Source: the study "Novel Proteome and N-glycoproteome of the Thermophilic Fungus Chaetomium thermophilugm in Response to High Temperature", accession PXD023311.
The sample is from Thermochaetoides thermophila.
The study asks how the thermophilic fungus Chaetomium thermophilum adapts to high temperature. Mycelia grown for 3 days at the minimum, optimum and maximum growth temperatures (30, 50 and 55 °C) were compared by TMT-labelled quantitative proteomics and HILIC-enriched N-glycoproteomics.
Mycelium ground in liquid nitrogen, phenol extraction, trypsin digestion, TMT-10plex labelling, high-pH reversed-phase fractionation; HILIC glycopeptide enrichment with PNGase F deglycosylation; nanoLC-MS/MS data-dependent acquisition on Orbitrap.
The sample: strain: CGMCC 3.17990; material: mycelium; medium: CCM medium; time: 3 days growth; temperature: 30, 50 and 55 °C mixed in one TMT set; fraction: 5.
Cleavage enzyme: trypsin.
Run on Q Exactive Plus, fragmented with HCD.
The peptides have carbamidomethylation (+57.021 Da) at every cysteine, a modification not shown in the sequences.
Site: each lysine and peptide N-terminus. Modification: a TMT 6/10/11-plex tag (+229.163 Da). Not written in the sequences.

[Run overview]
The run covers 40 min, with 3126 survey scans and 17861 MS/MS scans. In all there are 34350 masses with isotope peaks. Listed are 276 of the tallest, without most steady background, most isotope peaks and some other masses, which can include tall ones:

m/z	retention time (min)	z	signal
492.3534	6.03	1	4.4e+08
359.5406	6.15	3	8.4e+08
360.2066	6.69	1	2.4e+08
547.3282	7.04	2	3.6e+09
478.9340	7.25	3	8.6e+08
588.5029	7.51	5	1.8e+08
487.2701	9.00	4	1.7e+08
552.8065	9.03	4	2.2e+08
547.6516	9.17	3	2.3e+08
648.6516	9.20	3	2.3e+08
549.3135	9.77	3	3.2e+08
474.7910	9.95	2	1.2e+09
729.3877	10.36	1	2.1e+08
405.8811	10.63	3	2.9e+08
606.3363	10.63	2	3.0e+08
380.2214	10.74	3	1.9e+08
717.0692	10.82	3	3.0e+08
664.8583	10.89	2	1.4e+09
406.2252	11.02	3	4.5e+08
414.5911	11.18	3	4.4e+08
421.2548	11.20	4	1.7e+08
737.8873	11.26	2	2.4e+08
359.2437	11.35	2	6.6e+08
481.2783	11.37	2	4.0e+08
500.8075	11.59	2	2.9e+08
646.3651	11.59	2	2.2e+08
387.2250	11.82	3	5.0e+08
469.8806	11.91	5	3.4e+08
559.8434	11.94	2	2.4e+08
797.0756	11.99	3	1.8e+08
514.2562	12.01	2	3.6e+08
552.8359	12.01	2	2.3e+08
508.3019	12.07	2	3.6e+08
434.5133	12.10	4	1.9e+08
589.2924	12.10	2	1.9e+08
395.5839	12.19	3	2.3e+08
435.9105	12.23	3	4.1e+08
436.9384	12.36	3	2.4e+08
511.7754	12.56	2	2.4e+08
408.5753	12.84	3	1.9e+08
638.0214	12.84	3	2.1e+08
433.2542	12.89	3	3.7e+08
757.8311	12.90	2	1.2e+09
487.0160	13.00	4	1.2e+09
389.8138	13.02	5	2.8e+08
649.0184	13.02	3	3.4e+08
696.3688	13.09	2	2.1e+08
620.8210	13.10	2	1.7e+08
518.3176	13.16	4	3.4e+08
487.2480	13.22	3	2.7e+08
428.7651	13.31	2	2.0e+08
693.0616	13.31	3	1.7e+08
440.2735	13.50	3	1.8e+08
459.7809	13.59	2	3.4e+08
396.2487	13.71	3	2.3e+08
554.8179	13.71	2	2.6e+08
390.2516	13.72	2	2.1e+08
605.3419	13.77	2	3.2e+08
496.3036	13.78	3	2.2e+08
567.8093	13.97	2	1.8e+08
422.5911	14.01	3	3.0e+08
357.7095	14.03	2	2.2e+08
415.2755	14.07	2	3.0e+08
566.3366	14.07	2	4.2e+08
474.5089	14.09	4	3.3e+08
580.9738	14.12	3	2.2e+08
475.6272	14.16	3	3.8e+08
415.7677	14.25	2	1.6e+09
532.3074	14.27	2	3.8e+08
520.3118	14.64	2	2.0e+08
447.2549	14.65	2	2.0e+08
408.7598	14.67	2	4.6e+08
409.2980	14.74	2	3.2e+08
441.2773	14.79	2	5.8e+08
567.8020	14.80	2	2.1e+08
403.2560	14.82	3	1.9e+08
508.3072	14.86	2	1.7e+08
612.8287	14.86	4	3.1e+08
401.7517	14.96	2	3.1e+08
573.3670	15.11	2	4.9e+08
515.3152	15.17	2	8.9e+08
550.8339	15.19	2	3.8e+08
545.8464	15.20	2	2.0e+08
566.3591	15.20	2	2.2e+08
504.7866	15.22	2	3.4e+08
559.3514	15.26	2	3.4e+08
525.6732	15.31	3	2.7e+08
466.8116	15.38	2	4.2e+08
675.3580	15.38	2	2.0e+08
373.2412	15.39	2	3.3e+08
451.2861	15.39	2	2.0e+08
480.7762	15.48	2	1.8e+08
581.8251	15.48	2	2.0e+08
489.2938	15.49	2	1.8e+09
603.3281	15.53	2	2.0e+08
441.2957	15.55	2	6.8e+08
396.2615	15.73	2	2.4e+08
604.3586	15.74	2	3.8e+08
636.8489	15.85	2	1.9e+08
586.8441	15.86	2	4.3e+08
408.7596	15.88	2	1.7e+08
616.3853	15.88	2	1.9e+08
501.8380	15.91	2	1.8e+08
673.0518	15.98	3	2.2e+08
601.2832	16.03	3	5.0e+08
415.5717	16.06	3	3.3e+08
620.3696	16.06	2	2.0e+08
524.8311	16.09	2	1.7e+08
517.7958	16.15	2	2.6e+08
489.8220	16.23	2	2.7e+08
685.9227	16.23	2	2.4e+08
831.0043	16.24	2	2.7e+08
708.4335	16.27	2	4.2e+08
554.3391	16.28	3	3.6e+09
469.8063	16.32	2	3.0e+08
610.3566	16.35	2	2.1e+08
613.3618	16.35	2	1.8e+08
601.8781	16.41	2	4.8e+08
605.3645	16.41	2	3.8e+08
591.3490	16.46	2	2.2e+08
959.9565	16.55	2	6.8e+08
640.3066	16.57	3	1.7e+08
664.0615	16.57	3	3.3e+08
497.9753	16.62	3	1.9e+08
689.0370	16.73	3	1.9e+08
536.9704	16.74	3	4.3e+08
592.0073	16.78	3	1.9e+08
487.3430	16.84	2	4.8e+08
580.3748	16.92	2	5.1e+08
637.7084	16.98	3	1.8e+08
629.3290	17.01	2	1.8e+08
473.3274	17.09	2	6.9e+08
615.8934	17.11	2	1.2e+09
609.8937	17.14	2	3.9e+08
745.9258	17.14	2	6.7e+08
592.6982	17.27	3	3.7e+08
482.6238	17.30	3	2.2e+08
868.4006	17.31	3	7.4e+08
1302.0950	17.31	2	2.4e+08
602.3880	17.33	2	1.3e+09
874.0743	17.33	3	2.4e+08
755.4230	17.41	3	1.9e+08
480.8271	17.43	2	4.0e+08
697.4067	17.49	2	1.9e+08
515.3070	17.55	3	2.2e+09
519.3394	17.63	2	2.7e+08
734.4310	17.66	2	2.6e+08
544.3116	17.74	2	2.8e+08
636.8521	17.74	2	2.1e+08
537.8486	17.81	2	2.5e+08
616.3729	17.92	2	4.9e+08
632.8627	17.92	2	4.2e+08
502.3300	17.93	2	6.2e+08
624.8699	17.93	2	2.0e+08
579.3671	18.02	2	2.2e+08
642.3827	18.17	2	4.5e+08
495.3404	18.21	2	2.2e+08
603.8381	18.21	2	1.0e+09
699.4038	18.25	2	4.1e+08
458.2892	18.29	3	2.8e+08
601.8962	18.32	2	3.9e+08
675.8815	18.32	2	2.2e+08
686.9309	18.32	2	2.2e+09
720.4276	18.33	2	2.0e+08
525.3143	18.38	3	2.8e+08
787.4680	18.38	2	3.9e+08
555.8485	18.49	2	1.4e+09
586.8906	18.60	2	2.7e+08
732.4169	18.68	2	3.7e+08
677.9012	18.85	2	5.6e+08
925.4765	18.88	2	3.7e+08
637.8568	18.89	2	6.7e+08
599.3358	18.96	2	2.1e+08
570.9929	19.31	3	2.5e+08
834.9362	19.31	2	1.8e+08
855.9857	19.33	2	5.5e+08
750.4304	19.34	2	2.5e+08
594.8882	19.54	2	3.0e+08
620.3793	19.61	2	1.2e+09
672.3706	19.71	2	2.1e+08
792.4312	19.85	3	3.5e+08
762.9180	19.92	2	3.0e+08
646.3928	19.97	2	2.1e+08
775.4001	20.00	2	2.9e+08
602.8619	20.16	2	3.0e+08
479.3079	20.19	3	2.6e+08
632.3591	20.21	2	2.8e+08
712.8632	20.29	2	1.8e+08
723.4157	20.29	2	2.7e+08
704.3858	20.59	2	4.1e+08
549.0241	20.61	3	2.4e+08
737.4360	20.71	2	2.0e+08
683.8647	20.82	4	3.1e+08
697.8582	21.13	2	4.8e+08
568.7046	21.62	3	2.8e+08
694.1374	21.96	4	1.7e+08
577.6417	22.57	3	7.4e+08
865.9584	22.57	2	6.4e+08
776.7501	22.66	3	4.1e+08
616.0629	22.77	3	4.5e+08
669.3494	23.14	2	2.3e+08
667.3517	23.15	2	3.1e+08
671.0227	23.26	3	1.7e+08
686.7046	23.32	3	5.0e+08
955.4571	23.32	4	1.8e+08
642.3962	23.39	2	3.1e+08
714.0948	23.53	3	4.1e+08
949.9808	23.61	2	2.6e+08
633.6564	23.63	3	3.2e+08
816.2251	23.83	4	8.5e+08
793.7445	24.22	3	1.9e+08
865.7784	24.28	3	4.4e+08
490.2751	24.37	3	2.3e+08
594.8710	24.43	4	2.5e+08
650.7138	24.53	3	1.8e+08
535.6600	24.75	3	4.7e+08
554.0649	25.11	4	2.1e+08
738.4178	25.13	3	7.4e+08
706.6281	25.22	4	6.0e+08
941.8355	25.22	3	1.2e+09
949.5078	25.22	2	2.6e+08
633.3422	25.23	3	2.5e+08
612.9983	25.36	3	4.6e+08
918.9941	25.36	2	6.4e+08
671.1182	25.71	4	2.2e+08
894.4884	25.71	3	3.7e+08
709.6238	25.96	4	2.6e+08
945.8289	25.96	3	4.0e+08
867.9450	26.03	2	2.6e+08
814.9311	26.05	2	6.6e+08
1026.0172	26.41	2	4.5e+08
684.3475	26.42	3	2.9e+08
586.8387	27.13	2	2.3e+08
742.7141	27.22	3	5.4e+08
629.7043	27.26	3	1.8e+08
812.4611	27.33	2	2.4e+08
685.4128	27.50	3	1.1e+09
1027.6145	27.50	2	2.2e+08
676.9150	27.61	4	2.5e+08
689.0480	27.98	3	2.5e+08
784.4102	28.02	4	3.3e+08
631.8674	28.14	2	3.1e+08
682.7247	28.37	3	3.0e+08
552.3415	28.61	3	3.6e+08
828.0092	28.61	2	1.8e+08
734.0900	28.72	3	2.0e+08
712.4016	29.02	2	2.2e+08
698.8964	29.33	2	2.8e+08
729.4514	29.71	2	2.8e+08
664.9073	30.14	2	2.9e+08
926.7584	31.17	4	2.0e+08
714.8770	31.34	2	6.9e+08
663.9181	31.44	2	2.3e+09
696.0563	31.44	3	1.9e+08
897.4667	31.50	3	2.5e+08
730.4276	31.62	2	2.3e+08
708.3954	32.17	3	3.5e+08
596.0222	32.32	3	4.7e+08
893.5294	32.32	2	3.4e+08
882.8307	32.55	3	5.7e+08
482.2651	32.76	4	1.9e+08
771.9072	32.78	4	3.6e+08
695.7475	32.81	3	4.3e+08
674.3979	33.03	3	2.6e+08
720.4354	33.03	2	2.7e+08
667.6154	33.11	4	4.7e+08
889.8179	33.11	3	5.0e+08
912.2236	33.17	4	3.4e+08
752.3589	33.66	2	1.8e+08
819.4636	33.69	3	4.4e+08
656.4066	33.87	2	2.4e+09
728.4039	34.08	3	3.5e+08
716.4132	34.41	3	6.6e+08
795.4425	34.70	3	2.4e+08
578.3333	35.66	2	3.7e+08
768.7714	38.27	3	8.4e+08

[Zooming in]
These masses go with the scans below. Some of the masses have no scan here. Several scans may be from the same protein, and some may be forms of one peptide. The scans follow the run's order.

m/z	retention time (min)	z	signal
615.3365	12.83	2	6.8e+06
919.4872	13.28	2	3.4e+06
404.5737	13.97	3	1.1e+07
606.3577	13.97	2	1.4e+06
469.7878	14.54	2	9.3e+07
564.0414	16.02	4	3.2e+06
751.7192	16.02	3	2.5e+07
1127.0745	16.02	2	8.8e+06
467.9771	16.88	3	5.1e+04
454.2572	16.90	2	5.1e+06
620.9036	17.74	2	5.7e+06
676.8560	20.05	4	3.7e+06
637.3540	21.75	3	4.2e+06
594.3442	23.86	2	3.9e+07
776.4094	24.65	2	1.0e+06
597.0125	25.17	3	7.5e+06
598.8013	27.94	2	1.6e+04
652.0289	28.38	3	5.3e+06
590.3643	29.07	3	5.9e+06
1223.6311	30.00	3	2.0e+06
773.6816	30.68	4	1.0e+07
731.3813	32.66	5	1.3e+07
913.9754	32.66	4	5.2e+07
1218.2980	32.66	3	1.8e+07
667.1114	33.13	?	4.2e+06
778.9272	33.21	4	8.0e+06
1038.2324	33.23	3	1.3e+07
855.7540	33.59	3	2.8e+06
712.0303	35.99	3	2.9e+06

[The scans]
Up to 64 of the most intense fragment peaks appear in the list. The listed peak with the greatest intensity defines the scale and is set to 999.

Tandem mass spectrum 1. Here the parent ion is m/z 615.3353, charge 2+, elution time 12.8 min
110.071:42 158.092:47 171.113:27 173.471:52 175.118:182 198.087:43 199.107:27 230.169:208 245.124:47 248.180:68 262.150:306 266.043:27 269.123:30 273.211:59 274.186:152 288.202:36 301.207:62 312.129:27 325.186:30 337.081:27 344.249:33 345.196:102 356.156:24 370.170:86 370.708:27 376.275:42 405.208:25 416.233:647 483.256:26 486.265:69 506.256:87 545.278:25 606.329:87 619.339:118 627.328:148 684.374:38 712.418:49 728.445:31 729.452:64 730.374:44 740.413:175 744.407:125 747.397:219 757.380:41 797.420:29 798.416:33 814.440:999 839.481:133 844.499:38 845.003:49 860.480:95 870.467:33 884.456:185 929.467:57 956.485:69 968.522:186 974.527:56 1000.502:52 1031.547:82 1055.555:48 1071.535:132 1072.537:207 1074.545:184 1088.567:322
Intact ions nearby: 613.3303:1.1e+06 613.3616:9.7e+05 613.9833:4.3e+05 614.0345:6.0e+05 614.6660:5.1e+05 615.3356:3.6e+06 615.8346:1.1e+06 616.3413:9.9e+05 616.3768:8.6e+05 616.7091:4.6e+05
Top candidate: ADPNLVESR (confidence 99%)
Protein: Adenylyl-sulfate kinase (CTHT_0059340, G0SEQ6, Chaetomium thermophilum)
Marked peaks:
y1-NH3	158.09
y1	175.12
whole tag	230.17
y2-NH3	245.12
y2	262.15
a1	273.21
b1	301.21
int PNL	325.19
b2	416.23
parent-H2O++	606.33
b4	627.33
a5	712.42
b5	740.41
y7-NH3	797.42
y7	814.44
b6	839.48
y8	929.47
b7	968.52
b8	1055.56

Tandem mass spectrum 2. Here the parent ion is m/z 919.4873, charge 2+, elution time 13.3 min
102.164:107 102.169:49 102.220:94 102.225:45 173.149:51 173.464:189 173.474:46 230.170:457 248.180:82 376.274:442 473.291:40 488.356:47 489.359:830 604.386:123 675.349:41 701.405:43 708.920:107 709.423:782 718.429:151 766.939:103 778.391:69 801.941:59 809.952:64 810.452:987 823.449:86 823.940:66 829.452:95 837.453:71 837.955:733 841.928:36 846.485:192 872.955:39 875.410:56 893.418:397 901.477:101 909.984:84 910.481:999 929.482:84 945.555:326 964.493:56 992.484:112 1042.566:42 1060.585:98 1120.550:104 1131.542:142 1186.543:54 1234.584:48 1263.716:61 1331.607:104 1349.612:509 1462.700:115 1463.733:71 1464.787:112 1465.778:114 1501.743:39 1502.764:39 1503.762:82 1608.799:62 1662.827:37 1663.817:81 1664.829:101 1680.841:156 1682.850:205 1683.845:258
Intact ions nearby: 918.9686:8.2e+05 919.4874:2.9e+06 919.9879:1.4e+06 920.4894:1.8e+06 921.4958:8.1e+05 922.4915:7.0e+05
Top candidate: unidentified

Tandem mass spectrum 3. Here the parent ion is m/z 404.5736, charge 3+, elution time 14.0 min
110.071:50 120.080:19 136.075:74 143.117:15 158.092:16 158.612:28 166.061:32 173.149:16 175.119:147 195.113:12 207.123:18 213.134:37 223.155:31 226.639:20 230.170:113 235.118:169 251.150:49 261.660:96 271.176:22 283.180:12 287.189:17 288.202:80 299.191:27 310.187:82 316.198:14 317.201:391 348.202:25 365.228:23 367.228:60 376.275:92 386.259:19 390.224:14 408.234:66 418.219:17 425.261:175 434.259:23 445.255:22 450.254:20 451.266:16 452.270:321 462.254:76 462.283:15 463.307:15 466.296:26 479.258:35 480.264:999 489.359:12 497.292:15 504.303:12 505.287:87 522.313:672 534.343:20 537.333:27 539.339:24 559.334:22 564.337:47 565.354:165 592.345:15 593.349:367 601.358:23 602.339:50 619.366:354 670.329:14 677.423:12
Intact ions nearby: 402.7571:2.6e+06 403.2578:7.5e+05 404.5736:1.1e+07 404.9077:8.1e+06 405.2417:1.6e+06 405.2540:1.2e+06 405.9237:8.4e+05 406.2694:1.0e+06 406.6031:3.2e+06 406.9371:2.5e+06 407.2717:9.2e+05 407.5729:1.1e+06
Top candidate: SYIPPHLR (confidence 99%)
Protein: ATP-dependent RNA helicase DED1 (CTHT_0065070, G0SG53, Chaetomium thermophilum)
Marked peaks:
immonium H	110.07
immonium Y	136.08
y1-NH3	158.09
y1	175.12
int PP	195.11
int PH-CO	207.12
y3++	213.13
int HL-CO	223.16
whole tag	230.17
int PH	235.12
int HL	251.15
y4++	261.66
y2-NH3	271.18
y2	288.20
y5++	310.19
b1	317.20
int PHL	348.20
y3-NH3	408.23
y3	425.26
int IPPH	445.26
a2	452.27
b2-H2O	462.25
b2	480.26
y4-H2O	504.30
y4-NH3	505.29
y4	522.31
a3	565.35
b3	593.35
y5-NH3	602.34
y5	619.37

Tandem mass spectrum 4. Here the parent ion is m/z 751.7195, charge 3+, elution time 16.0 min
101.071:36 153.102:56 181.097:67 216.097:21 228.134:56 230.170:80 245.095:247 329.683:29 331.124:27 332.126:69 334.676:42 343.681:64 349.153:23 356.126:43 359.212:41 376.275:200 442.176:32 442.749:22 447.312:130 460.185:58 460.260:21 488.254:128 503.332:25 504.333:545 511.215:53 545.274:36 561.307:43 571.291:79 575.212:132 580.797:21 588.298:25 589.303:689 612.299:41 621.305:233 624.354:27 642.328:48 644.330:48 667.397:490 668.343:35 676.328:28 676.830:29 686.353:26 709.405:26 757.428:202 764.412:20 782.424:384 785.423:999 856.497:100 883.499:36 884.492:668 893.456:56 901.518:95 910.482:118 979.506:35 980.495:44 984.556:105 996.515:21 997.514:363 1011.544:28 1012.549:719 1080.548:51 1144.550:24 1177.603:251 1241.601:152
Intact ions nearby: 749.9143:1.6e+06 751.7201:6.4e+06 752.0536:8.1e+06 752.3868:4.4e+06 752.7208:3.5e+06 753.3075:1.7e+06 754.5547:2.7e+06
Top candidate: EETPVVQPM(ox)SQDYGAK (confidence 99%)
Protein: 40S ribosomal protein S3 (CTHT_0026360, G0S6I7, Chaetomium thermophilum)
Marked peaks:
immonium Q	101.07
int SQ	216.10
int VQ	228.13
whole tag	230.17
int PM(ox)	245.10
int SQD	331.12
int PM(ox)S	332.13
b1	359.21
y1	376.28
y2	447.31
int QPM(ox)S	460.19
a2	460.26
b2	488.25
y3	504.33
a3	561.31
b3-H2O	571.29
int PM(ox)SQD	575.21
b3	589.30
y9-H2O++	612.30
y9++	621.31
y4	667.40
b4-H2O	668.34
y10-H2O++	676.33
y10-H2O++ isotope	676.83
b4	686.35
a5	757.43
y5-H2O	764.41
y5	782.42
b5	785.42
a6	856.50
b6	884.49
y6-NH3	893.46
y6	910.48
y7-H2O	979.51
y7-NH3	980.50
a7	984.56
y7	997.51
b7	1012.55
y8-CH4SO	1080.55
y8	1144.55
y9-CH4SO	1177.60
y9	1241.60

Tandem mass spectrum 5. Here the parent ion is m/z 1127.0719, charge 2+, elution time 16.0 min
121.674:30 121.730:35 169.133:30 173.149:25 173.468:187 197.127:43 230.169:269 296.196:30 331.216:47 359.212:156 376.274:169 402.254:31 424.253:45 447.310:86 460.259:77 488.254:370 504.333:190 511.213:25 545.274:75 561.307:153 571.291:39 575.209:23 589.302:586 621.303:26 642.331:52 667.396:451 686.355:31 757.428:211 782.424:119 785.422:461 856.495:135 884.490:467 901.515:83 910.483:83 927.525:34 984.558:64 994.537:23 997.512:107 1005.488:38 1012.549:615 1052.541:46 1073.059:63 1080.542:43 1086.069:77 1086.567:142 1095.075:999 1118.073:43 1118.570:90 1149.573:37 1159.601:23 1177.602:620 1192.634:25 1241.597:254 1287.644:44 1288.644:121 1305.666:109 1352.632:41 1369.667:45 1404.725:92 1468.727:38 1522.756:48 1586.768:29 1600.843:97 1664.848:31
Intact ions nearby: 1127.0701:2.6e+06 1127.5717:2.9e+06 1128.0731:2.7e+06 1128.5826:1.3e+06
The same neutral mass as scan 4, at another charge and at about the same time. Recurring here: that scan's y2, y3, y4, y5, y6, y7, y9 and y9++.
Top candidate: EETPVVQPM(ox)SQDYGAK (confidence 99%)
Protein: 40S ribosomal protein S3 (CTHT_0026360, G0S6I7, Chaetomium thermophilum)
Marked peaks:
int PV-CO	169.13
int PV	197.13
whole tag	230.17
int PVV	296.20
a1	331.22
b1	359.21
y1	376.27
int PVVQ	424.25
y2	447.31
a2	460.26
b2	488.25
y3	504.33
a3	561.31
b3-H2O	571.29
int PM(ox)SQD	575.21
b3	589.30
y9++	621.30
y4	667.40
b4	686.36
a5	757.43
y5	782.42
b5	785.42
a6	856.50
b6	884.49
y6	910.48
a7	984.56
b7-H2O	994.54
y7	997.51
b7	1012.55
parent-CH4SO++	1095.08
parent-H2O++	1118.07
parent-NH3++	1118.57
y9-CH4SO	1177.60
b9-CH4SO	1192.63
y9	1241.60
y10-CH4SO	1305.67
y10-NH3	1352.63
y10	1369.67
y11-CH4SO	1404.73
y11	1468.73
b12-CH4SO	1522.76
y13-CH4SO	1600.84
y13	1664.85

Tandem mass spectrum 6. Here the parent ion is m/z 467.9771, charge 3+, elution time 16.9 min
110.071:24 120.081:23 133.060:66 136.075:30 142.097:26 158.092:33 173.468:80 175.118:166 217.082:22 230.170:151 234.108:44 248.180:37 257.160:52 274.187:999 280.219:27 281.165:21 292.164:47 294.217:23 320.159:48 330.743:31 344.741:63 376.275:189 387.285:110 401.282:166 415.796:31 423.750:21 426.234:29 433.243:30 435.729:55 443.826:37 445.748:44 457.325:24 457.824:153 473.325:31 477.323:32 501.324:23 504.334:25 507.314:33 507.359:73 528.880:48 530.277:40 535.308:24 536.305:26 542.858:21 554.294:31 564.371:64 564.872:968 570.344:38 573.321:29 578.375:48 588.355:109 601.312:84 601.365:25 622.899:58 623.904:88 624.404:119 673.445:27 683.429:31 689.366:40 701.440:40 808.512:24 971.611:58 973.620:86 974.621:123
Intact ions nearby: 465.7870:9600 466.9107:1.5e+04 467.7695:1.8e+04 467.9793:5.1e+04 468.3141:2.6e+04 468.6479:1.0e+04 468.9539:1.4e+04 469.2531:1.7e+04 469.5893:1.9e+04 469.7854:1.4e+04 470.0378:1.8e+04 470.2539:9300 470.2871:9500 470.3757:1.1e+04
Top candidate: KTIIVDVR (confidence 99%)
Protein: Thiosulfate sulfurtransferase-like protein (CTHT_0029770, G0S8G2, Chaetomium thermophilum)
Marked peaks:
y1-NH3	158.09
y1	175.12
whole tag	230.17
y2-NH3	257.16
y2	274.19
b1++	294.22
b2++	344.74
b3++	401.28
b4++	457.82
b5++	507.36
b6++	564.87
y5	601.37

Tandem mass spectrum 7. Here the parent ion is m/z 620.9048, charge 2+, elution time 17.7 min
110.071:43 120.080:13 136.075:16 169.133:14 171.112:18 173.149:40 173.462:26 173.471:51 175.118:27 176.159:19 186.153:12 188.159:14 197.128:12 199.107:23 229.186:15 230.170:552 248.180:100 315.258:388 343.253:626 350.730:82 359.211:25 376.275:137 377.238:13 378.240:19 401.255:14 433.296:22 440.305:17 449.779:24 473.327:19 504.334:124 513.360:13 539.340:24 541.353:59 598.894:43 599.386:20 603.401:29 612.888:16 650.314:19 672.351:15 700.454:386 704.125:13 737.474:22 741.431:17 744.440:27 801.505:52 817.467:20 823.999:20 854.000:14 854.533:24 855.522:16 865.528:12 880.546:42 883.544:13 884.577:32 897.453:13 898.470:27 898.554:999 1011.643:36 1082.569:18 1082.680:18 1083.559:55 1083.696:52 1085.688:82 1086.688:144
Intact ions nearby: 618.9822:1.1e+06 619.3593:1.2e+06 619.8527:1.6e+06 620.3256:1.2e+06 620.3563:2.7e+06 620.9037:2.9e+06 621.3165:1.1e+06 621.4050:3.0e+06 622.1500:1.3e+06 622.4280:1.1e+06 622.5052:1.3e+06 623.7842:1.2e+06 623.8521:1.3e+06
Top candidate: IPTPVQK (confidence 90%)
Protein: ATP-dependent RNA helicase DED1 (CTHT_0065070, G0SG53, Chaetomium thermophilum)
Marked peaks:
int PV-CO	169.13
int PT-CO	171.11
int PV	197.13
int PT	199.11
whole tag	230.17
a1	315.26
b1	343.25
y4++	350.73
y1	376.28
y5++	401.26
b2	440.31
y6++	449.78
y2	504.33
a3	513.36
b3	541.35
y3	603.40
y4	700.45
b5	737.47
y5	801.51
b6	865.53
y6-H2O	880.55
y6	898.55

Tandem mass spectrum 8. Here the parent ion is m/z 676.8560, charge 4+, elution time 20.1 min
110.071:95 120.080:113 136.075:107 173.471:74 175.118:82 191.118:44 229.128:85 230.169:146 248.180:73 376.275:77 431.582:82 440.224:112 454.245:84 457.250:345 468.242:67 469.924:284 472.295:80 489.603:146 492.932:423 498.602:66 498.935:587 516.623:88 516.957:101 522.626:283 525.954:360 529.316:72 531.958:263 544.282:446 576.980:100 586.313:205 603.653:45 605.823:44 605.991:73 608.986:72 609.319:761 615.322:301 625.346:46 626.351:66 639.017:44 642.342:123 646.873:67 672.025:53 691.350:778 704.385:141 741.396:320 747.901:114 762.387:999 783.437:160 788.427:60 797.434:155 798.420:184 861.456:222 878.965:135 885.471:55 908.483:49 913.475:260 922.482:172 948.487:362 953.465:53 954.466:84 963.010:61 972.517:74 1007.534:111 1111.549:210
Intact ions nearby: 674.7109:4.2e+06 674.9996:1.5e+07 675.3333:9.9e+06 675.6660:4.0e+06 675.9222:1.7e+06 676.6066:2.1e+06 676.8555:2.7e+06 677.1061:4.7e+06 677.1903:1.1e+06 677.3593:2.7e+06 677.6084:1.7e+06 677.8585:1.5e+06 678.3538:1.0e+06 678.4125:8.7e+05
Top candidate: LEGPDGHKDSVYSVAFSPNAR (confidence 99%)
Protein: Putative transcriptional repressor protein (CTHT_0070220, G0SHJ3, Chaetomium thermophilum)
Marked peaks:
immonium H	110.07
immonium F	120.08
immonium Y	136.08
y1	175.12
y4++	229.13
whole tag	230.17
b8+++	431.58
y4-NH3	440.22
y4	457.25
b7++	468.24
b9+++	469.92
b2	472.30
b10+++	498.94
b3	529.32
b11+++	531.96
y5	544.28
b12+++	586.31
b13+++	615.32
b8++	646.87
b15+++	672.03
y6	691.35
b9++	704.39
b5	741.40
b10++	747.90
y7	762.39
b11-H2O++	788.43
b11++	797.43
b6	798.42
y8	861.46
b12++	878.97
y14++	885.47
b13-H2O++	913.48
b13++	922.48
y9	948.49
b14-H2O++	963.01
b15++	1007.53
y10	1111.55

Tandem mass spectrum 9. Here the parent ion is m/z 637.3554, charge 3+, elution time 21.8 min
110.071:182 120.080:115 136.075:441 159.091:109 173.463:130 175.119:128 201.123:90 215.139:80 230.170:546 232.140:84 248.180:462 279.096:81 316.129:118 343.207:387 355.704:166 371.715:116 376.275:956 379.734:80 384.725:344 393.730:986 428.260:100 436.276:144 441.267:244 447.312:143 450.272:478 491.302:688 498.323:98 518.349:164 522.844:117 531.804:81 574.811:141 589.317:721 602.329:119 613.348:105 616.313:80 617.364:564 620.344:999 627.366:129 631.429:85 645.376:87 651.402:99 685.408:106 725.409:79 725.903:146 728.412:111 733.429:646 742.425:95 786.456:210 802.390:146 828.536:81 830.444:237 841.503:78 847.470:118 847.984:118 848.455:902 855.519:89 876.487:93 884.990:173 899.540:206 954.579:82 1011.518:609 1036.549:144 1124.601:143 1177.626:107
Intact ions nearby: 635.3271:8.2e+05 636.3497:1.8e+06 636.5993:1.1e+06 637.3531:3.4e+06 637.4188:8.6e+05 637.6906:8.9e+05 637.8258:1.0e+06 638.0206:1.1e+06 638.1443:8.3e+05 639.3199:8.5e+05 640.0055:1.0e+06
Top candidate: ELVSQIYDEAR(cit)K (confidence 25%); alternatively something unlisted (confidence 75%)
Protein: ATP-dependent RNA helicase DED1 (CTHT_0065070, G0SG53, Chaetomium thermophilum), if the peptide is right
Marked peaks:
immonium Y	136.08
whole tag	230.17
y1	376.28
y4	733.43
b5	786.46
y5-H2O	830.44
y5	848.46
b6	899.54
y6	1011.52
y7	1124.60
b8	1177.63

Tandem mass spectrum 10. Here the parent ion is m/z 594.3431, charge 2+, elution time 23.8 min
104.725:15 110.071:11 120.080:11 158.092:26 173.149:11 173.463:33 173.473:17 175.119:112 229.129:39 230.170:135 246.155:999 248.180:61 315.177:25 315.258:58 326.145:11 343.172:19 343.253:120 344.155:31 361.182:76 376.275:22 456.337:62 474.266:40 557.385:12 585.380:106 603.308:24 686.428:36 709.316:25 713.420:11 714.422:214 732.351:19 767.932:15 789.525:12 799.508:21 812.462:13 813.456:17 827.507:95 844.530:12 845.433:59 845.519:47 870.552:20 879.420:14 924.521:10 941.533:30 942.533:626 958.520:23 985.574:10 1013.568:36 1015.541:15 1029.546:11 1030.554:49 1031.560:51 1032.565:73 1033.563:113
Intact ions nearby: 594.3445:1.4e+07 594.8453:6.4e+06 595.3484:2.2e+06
Top candidate: ILEELN(deam)AR (confidence 99%)
Protein: Glutaredoxin domain-containing protein (CTHT_0068860, G0SH63, Chaetomium thermophilum)
Marked peaks:
y1-NH3	158.09
y1	175.12
y2-NH3	229.13
whole tag	230.17
y2	246.16
a1	315.26
y3-H2O	343.17
b1	343.25
y3-NH3	344.16
y3	361.18
b2	456.34
y4	474.27
a3	557.39
b3	585.38
y5	603.31
a4	686.43
b4	714.42
y6	732.35
a5	799.51
b5	827.51
y7	845.43
b6-H2O	924.52
b6	942.53
a7	985.57
b7	1013.57

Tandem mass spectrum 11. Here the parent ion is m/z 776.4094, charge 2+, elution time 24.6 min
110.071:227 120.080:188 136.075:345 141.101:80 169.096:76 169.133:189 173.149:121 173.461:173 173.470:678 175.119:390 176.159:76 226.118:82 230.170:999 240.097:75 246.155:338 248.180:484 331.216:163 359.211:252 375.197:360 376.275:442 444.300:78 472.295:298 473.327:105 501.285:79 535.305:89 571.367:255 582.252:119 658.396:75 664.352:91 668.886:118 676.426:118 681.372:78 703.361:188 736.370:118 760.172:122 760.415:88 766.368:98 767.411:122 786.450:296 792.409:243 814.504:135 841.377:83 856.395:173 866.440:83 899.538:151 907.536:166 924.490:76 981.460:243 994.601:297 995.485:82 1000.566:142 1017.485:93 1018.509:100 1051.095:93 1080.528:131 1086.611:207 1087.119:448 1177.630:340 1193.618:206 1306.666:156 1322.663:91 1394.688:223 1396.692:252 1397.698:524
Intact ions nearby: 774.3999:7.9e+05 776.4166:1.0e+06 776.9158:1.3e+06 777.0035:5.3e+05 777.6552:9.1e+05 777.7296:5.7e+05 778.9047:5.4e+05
Top candidate: ELVSQIYDEAR (confidence 99%)
Protein: ATP-dependent RNA helicase DED1 (CTHT_0065070, G0SG53, Chaetomium thermophilum)
Marked peaks:
immonium Y	136.08
y1	175.12
whole tag	230.17
y2	246.16
a1	331.22
b1	359.21
y3	375.20
a2	444.30
b2	472.30
b3	571.37
b4	658.40
y6	766.37
parent-H2O++	767.41
b5	786.45
b6	899.54
y8	981.46
y9	1080.53
b8	1177.63
y10	1193.62
b9	1306.67

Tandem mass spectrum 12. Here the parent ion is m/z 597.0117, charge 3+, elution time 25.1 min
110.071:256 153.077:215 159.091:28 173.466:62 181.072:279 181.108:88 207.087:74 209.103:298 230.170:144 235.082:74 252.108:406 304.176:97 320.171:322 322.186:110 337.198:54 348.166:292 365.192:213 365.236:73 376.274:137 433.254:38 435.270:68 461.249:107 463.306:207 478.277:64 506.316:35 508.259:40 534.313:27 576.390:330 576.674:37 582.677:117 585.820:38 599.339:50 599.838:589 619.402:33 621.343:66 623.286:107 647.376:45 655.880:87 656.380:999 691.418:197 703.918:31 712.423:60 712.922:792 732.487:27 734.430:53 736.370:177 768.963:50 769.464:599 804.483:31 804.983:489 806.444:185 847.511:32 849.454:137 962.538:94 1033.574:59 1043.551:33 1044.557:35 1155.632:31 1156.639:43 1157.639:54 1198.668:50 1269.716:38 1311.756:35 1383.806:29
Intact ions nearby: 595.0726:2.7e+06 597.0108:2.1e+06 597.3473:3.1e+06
Top candidate: unidentified

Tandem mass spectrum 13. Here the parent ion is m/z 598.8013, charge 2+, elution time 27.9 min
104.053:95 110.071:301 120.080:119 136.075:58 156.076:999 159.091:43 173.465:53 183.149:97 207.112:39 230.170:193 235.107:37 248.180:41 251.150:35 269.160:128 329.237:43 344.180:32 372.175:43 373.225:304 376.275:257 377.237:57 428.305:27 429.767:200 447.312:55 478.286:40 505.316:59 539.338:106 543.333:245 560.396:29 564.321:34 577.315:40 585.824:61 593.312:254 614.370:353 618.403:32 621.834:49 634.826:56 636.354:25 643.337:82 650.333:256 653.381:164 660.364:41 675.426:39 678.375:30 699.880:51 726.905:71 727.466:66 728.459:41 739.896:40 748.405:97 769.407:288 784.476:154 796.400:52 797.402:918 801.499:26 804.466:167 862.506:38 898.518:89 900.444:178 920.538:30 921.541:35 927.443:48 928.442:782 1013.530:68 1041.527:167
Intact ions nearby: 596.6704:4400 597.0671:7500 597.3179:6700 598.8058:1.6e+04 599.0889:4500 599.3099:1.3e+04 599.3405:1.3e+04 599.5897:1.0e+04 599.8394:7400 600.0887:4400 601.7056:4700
Top candidate: FTDGFMIH (confidence 99%)
Protein: 40S ribosomal protein S3 (CTHT_0026360, G0S6I7, Chaetomium thermophilum)
Marked peaks:
immonium M	104.05
immonium H	110.07
immonium F	120.08
y1	156.08
whole tag	230.17
y2-H2O	251.15
y2	269.16
b1	377.24
b2	478.29
b3	593.31
b4	650.33
a5	769.41
b5	797.40
a6	900.44
b6	928.44
a7	1013.53
b7	1041.53

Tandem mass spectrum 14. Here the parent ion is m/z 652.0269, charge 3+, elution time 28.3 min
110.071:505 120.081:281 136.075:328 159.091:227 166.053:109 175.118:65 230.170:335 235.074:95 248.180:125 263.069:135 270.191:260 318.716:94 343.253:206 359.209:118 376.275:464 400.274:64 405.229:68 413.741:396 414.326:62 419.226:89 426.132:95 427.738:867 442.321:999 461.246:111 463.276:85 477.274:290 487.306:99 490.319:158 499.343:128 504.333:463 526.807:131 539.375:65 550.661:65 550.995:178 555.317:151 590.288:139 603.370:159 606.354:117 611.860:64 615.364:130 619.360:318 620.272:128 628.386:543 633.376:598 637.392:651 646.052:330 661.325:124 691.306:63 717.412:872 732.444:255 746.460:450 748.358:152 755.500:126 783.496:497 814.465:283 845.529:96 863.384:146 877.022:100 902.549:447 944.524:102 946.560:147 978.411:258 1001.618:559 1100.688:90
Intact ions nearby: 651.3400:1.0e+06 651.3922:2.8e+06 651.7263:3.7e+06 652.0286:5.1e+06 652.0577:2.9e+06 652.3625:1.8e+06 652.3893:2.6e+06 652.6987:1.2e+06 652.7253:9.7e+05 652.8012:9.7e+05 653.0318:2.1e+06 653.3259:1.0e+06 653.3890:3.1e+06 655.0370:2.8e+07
Top candidate: IVPPFYN(deam)M(ox)IEQK (confidence 95%); alternatively IVPPFYNM(ox)IEQK picked at isotope +1 (confidence 5%)
Protein: Aspartic-type endopeptidase-like protein (CTHT_0016370, G0S288, Chaetomium thermophilum)
Marked peaks for the leading candidate:
immonium F	120.08
immonium Y	136.08
whole tag	230.17
b1	343.25
y1	376.28
a2	414.33
int YN(deam)M(ox)	426.13
b2	442.32
y2-NH3	487.31
y2	504.33
b3	539.38
y3-H2O	615.36
int PPFYN(deam)	620.27
y3	633.38
y4	746.46
a5	755.50
b5	783.50
y6-CH4SO	944.52
b6	946.56

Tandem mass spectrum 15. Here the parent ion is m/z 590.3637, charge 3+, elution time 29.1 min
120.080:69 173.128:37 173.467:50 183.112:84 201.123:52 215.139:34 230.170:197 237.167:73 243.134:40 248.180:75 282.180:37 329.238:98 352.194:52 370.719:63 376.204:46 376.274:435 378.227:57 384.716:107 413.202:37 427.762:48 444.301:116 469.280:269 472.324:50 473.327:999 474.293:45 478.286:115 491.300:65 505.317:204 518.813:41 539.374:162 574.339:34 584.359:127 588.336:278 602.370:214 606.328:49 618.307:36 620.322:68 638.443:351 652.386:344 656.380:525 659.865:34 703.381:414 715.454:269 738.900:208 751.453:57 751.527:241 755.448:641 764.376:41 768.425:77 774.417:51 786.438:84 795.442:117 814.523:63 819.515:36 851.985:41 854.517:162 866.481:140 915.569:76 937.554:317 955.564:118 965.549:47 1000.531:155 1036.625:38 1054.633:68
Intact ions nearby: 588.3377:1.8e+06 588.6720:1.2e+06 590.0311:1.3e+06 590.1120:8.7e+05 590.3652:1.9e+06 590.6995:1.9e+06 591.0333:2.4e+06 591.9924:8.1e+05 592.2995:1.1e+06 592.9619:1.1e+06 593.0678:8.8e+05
Top candidate: TLPDVVTVIEPK (confidence 99%)
Protein: 40S ribosomal protein S3 (CTHT_0026360, G0S6I7, Chaetomium thermophilum)
Marked peaks:
int VT-CO	173.13
int VT-H2O	183.11
int VT	201.12
int IE-CO	215.14
whole tag	230.17
y2++	237.17
int IE	243.13
y1	376.27
b2	444.30
y2	473.33
parent-H2O+++	584.36
y3	602.37
b4	656.38
y4	715.45
b5	755.45
y5	814.52
b6	854.52
y6	915.57
b7-H2O	937.55
b7	955.56
b8-H2O	1036.63
b8	1054.63

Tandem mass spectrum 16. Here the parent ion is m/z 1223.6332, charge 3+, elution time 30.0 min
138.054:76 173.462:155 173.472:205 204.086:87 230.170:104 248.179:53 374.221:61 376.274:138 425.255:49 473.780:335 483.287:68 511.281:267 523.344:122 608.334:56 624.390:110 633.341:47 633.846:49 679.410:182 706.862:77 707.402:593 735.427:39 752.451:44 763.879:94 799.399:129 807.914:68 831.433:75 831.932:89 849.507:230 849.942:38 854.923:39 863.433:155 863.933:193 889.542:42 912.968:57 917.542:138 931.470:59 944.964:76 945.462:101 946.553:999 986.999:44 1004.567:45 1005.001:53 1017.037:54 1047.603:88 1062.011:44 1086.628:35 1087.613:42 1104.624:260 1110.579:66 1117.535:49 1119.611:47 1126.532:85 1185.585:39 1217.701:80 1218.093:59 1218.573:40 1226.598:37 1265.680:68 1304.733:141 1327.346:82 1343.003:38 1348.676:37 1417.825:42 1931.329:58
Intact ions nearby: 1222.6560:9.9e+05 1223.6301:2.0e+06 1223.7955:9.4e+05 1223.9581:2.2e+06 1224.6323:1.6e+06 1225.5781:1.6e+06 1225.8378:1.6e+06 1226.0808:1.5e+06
Top candidate: GSHPVPISNFM(ox)NAQYFSEISLGTPPQTFK (confidence 99%)
Protein: Aspartic-type endopeptidase-like protein (CTHT_0016370, G0S288, Chaetomium thermophilum)
Marked peaks:
whole tag	230.17
b2	374.22
y1	376.27
y5++	425.26
y6++	473.78
a3	483.29
b3	511.28
y2	523.34
b4	608.33
y3	624.39
b10++	633.34
b10++ isotope	633.85
a5	679.41
b11++	706.86
b5	707.40
y4-NH3	735.43
y4	752.45
b12++	763.88
b13++	799.40
y5	849.51
b14-NH3++	854.92
b14++	863.43
b14++ isotope	863.93
a7	889.54
b7	917.54
b15++	944.96
b15++ isotope	945.46
y6	946.55
b8	1004.57
y7	1047.60
b17++	1062.01
y8	1104.62
b18-H2O++	1117.54
b18++	1126.53
y9	1217.70
b20-NH3++	1218.09
b20++	1226.60
b10	1265.68
y10	1304.73
y11	1417.83

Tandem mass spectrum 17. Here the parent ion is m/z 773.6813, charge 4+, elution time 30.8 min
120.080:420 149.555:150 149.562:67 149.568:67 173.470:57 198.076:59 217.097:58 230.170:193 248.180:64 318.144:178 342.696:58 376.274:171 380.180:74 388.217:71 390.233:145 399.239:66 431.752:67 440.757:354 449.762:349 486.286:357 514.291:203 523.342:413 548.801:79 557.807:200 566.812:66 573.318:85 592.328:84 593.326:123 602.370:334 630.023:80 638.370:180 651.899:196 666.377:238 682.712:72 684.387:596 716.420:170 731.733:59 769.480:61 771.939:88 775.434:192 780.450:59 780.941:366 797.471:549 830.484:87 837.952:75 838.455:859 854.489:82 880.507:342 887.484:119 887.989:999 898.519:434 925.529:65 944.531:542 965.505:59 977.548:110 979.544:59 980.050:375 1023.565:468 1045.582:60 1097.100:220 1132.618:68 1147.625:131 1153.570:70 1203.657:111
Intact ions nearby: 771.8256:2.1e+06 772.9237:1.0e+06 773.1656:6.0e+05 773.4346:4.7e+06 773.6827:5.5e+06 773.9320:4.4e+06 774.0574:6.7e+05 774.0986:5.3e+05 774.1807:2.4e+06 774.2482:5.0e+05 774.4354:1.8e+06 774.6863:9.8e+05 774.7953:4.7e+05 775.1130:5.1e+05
Top candidate: ANAPTLTFSALVDEEGKIHDFK picked at isotope +1 (confidence 99%)
Protein: Mitochondrial exoribonuclease II-like protein (CTHT_0059740, G0SEU5, Chaetomium thermophilum)
Marked peaks:
immonium F	120.08
whole tag	230.17
y1	376.27
y4++	388.22
b3	486.29
y2	523.34
y11+++	592.33
y12+++	630.02
y3	638.37
y7++	651.90
b5-H2O	666.38
y14+++	682.71
b5	684.39
y8++	716.42
y15+++	731.73
a6	769.48
y9-H2O++	771.94
y4	775.43
b6-NH3	780.45
y9++	780.94
b6	797.47
y10++	838.46
b7-H2O	880.51
y11++	887.99
b7	898.52
y12++	944.53
y13++	980.05
y14++	1023.57
b8	1045.58
y15++	1097.10
b9	1132.62
y16++	1147.63
b10	1203.66

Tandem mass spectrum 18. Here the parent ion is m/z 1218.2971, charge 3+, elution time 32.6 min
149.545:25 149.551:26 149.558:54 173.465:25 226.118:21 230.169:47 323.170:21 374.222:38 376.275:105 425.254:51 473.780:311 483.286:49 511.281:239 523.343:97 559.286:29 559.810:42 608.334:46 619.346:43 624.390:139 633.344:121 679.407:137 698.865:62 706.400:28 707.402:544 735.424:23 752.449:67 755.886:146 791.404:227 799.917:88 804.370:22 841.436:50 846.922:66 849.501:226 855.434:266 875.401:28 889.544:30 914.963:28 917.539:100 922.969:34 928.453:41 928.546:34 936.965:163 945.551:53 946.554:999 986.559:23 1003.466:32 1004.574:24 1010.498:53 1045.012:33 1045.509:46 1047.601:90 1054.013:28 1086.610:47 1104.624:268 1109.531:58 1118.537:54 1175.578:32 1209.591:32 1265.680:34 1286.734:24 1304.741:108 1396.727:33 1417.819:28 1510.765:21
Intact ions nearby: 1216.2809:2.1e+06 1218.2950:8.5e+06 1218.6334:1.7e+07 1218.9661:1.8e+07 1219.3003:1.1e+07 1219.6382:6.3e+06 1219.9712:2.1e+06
Compared with scan 16, the neutral mass is about 16.01 Da lighter. Recurring here: scan 16's y5, y5++, y6, y6++, y7, y8, y10 and y11. Shifted by that mass, divided by the ion's charge: scan 16's b11++ to 698.87, b12++ to 755.89, b13++ to 791.40, b14++ to 855.43, b15++ to 936.97.
Top candidate: GSHPVPISNFMNAQYFSEISLGTPPQTFK (confidence 99%)
Protein: Aspartic-type endopeptidase-like protein (CTHT_0016370, G0S288, Chaetomium thermophilum)
Marked peaks:
int PQ	226.12
whole tag	230.17
int PPQ	323.17
b2	374.22
y1	376.28
y5++	425.25
y6++	473.78
a3	483.29
b3	511.28
y2	523.34
int PISNF	559.29
b9++	559.81
b4	608.33
y3	624.39
b10++	633.34
a5	679.41
b11++	698.87
b5	707.40
y4-NH3	735.42
y4	752.45
b12++	755.89
b13++	791.40
b14-NH3++	846.92
y5	849.50
b14++	855.43
a7	889.54
b7	917.54
b15-NH3++	928.45
y6-H2O	928.55
b15++	936.97
y6	946.55
b8-H2O	986.56
b8	1004.57
b16++	1010.50
b17-H2O++	1045.01
b17-NH3++	1045.51
y7	1047.60
b17++	1054.01
y8-H2O	1086.61
y8	1104.62
b18-H2O++	1109.53
b18++	1118.54
b20-H2O++	1209.59
b10	1265.68
y10-H2O	1286.73
y10	1304.74
b11	1396.73
y11	1417.82
b12	1510.77

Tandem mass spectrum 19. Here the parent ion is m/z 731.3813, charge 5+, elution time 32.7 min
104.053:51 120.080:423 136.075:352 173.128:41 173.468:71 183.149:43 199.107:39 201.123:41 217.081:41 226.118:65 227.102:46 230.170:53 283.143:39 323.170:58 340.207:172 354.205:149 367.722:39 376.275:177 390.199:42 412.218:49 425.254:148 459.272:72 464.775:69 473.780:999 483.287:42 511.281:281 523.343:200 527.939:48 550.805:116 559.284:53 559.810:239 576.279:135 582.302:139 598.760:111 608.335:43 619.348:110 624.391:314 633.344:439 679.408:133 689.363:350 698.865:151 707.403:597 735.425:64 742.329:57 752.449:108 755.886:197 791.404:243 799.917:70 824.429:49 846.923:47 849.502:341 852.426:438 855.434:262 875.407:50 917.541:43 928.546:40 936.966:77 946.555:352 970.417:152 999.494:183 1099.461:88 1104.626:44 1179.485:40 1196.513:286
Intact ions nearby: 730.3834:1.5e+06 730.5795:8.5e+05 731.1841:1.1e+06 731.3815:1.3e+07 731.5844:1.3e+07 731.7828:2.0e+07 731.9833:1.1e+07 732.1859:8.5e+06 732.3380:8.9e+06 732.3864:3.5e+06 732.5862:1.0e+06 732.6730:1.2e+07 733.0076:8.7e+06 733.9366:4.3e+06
The same neutral mass as scan 18, in a different charge state and at about the same time. The peaks in common include scan 18's y2, y3, y4, y5, y5++, y6, y6++ and y8.
Top candidate: GSHPVPISNFMNAQYFSEISLGTPPQTFK (confidence 99%)
Protein: Aspartic-type endopeptidase-like protein (CTHT_0016370, G0S288, Chaetomium thermophilum)
Marked peaks:
immonium M	104.05
immonium F	120.08
immonium Y	136.08
int IS-CO	173.13
int TP	199.11
int IS	201.12
int SE	217.08
int PQ	226.12
whole tag	230.17
int PPQ	323.17
b5++	354.21
y4-H2O++	367.72
y1	376.28
int PISN	412.22
y5++	425.25
b7++	459.27
y6-H2O++	464.78
y6++	473.78
a3	483.29
b3	511.28
y2	523.34
b9-H2O++	550.81
int PISNF	559.28
b9++	559.81
b4	608.34
y3	624.39
b10++	633.34
a5	679.41
b11++	698.87
b5	707.40
y4-NH3	735.43
y4	752.45
b12++	755.89
b13++	791.40
b14-NH3++	846.92
y5	849.50
b14++	855.43
b7	917.54
y6-H2O	928.55
b15++	936.97
y6	946.56
y8	1104.63

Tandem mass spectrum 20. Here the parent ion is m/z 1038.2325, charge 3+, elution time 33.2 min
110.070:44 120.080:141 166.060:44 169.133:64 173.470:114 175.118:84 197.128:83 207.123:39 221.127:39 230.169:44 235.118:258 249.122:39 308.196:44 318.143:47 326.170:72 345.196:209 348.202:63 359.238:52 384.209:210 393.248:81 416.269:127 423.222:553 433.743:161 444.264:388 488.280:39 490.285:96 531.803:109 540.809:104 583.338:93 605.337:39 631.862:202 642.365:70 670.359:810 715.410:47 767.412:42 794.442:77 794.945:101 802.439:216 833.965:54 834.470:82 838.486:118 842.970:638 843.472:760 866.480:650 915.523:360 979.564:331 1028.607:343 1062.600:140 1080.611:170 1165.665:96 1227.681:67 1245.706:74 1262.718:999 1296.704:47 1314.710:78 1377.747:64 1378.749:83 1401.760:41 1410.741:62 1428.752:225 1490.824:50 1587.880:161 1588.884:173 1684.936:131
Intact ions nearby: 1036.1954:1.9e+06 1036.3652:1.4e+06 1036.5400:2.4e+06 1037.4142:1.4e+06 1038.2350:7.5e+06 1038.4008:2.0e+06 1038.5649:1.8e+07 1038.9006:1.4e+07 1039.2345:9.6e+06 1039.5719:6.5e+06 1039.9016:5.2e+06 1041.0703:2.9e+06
Top candidate: DVPEPVLTFSNPPLDPHLLSNIELAR (confidence 99%)
Protein: ATP-dependent RNA helicase DED1 (CTHT_0065070, G0SG53, Chaetomium thermophilum)
Marked peaks:
immonium H	110.07
immonium F	120.08
int VP-CO	169.13
y1	175.12
int VP	197.13
int PH-CO	207.12
int TF-CO	221.13
whole tag	230.17
int PH	235.12
int TF	249.12
int PPL	308.20
int VPE	326.17
b1	345.20
int PHL	348.20
y3	359.24
a2	416.27
int VPEP	423.22
b2	444.26
y4	488.28
y10++	583.34
y11++	631.86
a4	642.37
b4	670.36
y6	715.41
b5	767.41
y14++	794.44
y14++ isotope	794.95
y7	802.44
y15-H2O++	833.97
y15-H2O++ isotope	834.47
a6	838.49
y15++	842.97
y15++ isotope	843.47
b6	866.48
y8	915.52
b7	979.56
y9	1028.61
b8-H2O	1062.60
b8	1080.61
y10	1165.67
b9	1227.68
y11	1262.72
b10-H2O	1296.70
b10	1314.71
y12	1377.75
y12 isotope	1378.75
b11-H2O	1410.74
b11	1428.75
y13	1490.82
y14	1587.88
y14 isotope	1588.88
y15	1684.94

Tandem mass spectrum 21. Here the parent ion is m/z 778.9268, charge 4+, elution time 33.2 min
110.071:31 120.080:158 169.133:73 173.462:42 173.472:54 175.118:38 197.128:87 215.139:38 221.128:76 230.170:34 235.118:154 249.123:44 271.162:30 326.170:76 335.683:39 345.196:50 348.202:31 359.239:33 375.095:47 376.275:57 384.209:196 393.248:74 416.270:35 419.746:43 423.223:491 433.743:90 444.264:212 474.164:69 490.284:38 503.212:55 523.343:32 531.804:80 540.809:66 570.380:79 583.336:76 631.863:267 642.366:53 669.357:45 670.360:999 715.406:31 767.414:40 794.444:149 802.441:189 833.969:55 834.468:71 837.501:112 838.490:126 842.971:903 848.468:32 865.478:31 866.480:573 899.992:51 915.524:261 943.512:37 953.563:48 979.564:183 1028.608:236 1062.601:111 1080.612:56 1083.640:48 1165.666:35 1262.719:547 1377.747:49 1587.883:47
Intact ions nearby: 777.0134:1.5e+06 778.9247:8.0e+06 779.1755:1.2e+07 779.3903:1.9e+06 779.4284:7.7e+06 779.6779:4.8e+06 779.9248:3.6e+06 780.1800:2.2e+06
Same neutral mass as scan 20, in a different charge state and at about the same time. Recurring here: that scan's y10, y10++, y11, y11++, y12, y14, y14++ and y15++.
Top candidate: DVPEPVLTFSNPPLDPHLLSNIELAR (confidence 99%)
Protein: ATP-dependent RNA helicase DED1 (CTHT_0065070, G0SG53, Chaetomium thermophilum)
Marked peaks:
immonium H	110.07
immonium F	120.08
int VP-CO	169.13
y1	175.12
int VP	197.13
int LT	215.14
int TF-CO	221.13
whole tag	230.17
int PH	235.12
int TF	249.12
int VPE	326.17
b1	345.20
int PHL	348.20
y3	359.24
a2	416.27
int VPEP	423.22
b2	444.26
y10++	583.34
y11++	631.86
a4	642.37
b4	670.36
y6	715.41
b5	767.41
y14++	794.44
y7	802.44
y15-H2O++	833.97
y15-H2O++ isotope	834.47
a6	838.49
y15++	842.97
b6-H2O	848.47
b6	866.48
y16++	899.99
y8	915.52
y17++	943.51
b7	979.56
y9	1028.61
b8-H2O	1062.60
b8	1080.61
y10	1165.67
y11	1262.72
y12	1377.75
y14	1587.88

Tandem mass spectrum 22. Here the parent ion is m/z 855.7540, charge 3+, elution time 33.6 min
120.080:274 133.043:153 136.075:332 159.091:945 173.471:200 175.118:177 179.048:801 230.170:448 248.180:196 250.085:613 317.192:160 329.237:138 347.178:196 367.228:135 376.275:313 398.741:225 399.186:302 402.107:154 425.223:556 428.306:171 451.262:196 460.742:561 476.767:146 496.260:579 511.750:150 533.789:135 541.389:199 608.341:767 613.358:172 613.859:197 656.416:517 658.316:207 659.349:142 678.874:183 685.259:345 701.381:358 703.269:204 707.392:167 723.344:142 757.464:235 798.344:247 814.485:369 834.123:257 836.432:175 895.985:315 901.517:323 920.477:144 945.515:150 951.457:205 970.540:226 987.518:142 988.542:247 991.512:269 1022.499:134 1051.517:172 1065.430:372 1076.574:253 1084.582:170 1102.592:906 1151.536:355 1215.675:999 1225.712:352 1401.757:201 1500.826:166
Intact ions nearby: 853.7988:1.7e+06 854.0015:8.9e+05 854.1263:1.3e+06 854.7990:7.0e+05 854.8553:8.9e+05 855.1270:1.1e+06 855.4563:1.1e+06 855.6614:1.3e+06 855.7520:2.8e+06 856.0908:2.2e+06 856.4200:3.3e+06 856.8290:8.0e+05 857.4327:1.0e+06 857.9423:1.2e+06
Top candidate: VVLDTGSSNLWVPSVDCGSIAC (confidence 99%)
Protein: Aspartic-type endopeptidase-like protein (CTHT_0016370, G0S288, Chaetomium thermophilum)
Marked peaks:
immonium C(cam)	133.04
immonium W	159.09
y1	179.05
whole tag	230.17
y2	250.09
b1	329.24
int PSVD	399.19
b2	428.31
b3	541.39
b4	656.42
b5	757.46
b6	814.49
b7	901.52
b8-H2O	970.54
b8	988.54
y10	1065.43
b9-H2O	1084.58
b9	1102.59
b10	1215.68
b11	1401.76
b12	1500.83

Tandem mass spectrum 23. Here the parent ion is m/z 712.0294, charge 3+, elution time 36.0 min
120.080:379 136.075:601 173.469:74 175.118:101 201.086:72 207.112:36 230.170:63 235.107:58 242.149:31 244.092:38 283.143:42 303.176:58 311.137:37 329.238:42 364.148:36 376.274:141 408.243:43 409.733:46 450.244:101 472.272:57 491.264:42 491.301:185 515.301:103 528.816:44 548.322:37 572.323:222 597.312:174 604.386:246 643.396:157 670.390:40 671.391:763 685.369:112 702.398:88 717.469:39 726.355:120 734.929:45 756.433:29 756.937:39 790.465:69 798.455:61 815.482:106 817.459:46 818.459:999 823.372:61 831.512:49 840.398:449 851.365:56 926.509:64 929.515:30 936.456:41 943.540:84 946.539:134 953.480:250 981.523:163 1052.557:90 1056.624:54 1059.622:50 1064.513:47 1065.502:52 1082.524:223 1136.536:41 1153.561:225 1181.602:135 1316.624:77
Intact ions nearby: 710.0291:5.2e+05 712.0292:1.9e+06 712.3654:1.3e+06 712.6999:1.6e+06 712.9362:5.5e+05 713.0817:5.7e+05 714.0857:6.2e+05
Top candidate: VADGVFYAELNEFFQR (confidence 99%)
Protein: 40S ribosomal protein S3 (CTHT_0026360, G0S6I7, Chaetomium thermophilum)
Marked peaks:
immonium F	120.08
immonium Y	136.08
y1	175.12
int AE	201.09
int YA-CO	207.11
whole tag	230.17
int YA	235.11
int NE	244.09
int FY-CO	283.14
y2	303.18
int FY	311.14
b1	329.24
int YAE	364.15
y3	450.24
b3	515.30
b4	572.32
y4	597.31
a5	643.40
b5	671.39
y5	726.36
a6	790.47
b6	818.46
y6-NH3	823.37
y6	840.40
y7-NH3	936.46
y7	953.48
b7	981.52
b8	1052.56
y8-H2O	1064.51
y8-NH3	1065.50
y8	1082.52
y9-NH3	1136.54
y9	1153.56
b9	1181.60
y10	1316.62

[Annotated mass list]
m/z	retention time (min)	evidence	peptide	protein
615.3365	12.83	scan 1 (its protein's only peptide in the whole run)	ADPNLVESR	Adenylyl-sulfate kinase (G0SEQ6) (rests on one peptide)
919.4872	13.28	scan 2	no label	-
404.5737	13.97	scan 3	SYIPPHLR	ATP-dependent RNA helicase DED1 (G0SG53)
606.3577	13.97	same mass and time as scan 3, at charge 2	SYIPPHLR	ATP-dependent RNA helicase DED1 (G0SG53)
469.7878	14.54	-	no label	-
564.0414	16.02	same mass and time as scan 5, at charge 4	EETPVVQPM(ox)SQDYGAK	40S ribosomal protein S3 (G0S6I7)
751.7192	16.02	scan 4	EETPVVQPM(ox)SQDYGAK	40S ribosomal protein S3 (G0S6I7)
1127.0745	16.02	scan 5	EETPVVQPM(ox)SQDYGAK	40S ribosomal protein S3 (G0S6I7)
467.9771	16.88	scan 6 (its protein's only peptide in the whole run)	KTIIVDVR	Thiosulfate sulfurtransferase-like protein (G0S8G2) (rests on one peptide)
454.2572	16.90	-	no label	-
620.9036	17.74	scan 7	IPTPVQK	ATP-dependent RNA helicase DED1 (G0SG53)
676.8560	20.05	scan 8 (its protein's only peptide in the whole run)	LEGPDGHKDSVYSVAFSPNAR	Putative transcriptional repressor protein (G0SHJ3) (rests on one peptide)
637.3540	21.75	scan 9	ELVSQIYDEAR(cit)K (only a guess)	ATP-dependent RNA helicase DED1 (G0SG53), if the peptide is right
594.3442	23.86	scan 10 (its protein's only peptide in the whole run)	ILEELN(deam)AR	Glutaredoxin domain-containing protein (G0SH63) (rests on one peptide)
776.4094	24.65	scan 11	ELVSQIYDEAR	ATP-dependent RNA helicase DED1 (G0SG53)
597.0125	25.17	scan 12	no label	-
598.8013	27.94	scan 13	FTDGFMIH	40S ribosomal protein S3 (G0S6I7)
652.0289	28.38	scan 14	IVPPFYN(deam)M(ox)IEQK	Aspartic-type endopeptidase-like protein (G0S288)
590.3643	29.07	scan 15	TLPDVVTVIEPK	40S ribosomal protein S3 (G0S6I7)
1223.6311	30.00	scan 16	GSHPVPISNFM(ox)NAQYFSEISLGTPPQTFK	Aspartic-type endopeptidase-like protein (G0S288)
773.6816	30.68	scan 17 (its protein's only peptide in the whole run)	ANAPTLTFSALVDEEGKIHDFK picked at isotope +1	Mitochondrial exoribonuclease II-like protein (G0SEU5) (rests on one peptide)
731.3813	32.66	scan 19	GSHPVPISNFMNAQYFSEISLGTPPQTFK	Aspartic-type endopeptidase-like protein (G0S288)
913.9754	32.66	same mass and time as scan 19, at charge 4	GSHPVPISNFMNAQYFSEISLGTPPQTFK	Aspartic-type endopeptidase-like protein (G0S288)
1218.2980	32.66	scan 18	GSHPVPISNFMNAQYFSEISLGTPPQTFK	Aspartic-type endopeptidase-like protein (G0S288)
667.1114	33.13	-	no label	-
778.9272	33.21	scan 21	DVPEPVLTFSNPPLDPHLLSNIELAR	ATP-dependent RNA helicase DED1 (G0SG53)
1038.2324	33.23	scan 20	DVPEPVLTFSNPPLDPHLLSNIELAR	ATP-dependent RNA helicase DED1 (G0SG53)
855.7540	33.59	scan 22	VVLDTGSSNLWVPSVDCGSIAC	Aspartic-type endopeptidase-like protein (G0S288)
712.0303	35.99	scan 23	VADGVFYAELNEFFQR	40S ribosomal protein S3 (G0S6I7)

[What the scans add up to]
- Scans 3, 7, 11, 20 and 21: 4 peptides of ATP-dependent RNA helicase DED1 (CTHT_0065070, G0SG53, Chaetomium thermophilum). These scans cover residues 30-37, 173-198, 201-207 and 274-284 of its 658 residues. Scan 9 may belong here too.
- Scans 4, 5, 13, 15 and 23: 4 peptides of 40S ribosomal protein S3 (CTHT_0026360, G0S6I7, Chaetomium thermophilum). These scans cover residues 15-30, 155-162 and 206-233 of its 254 residues.
- Scans 14, 16, 18, 19 and 22: 3 peptides of Aspartic-type endopeptidase-like protein (CTHT_0016370, G0S288, Chaetomium thermophilum). These scans cover residues 72-122 and 205-216 of its 396 residues.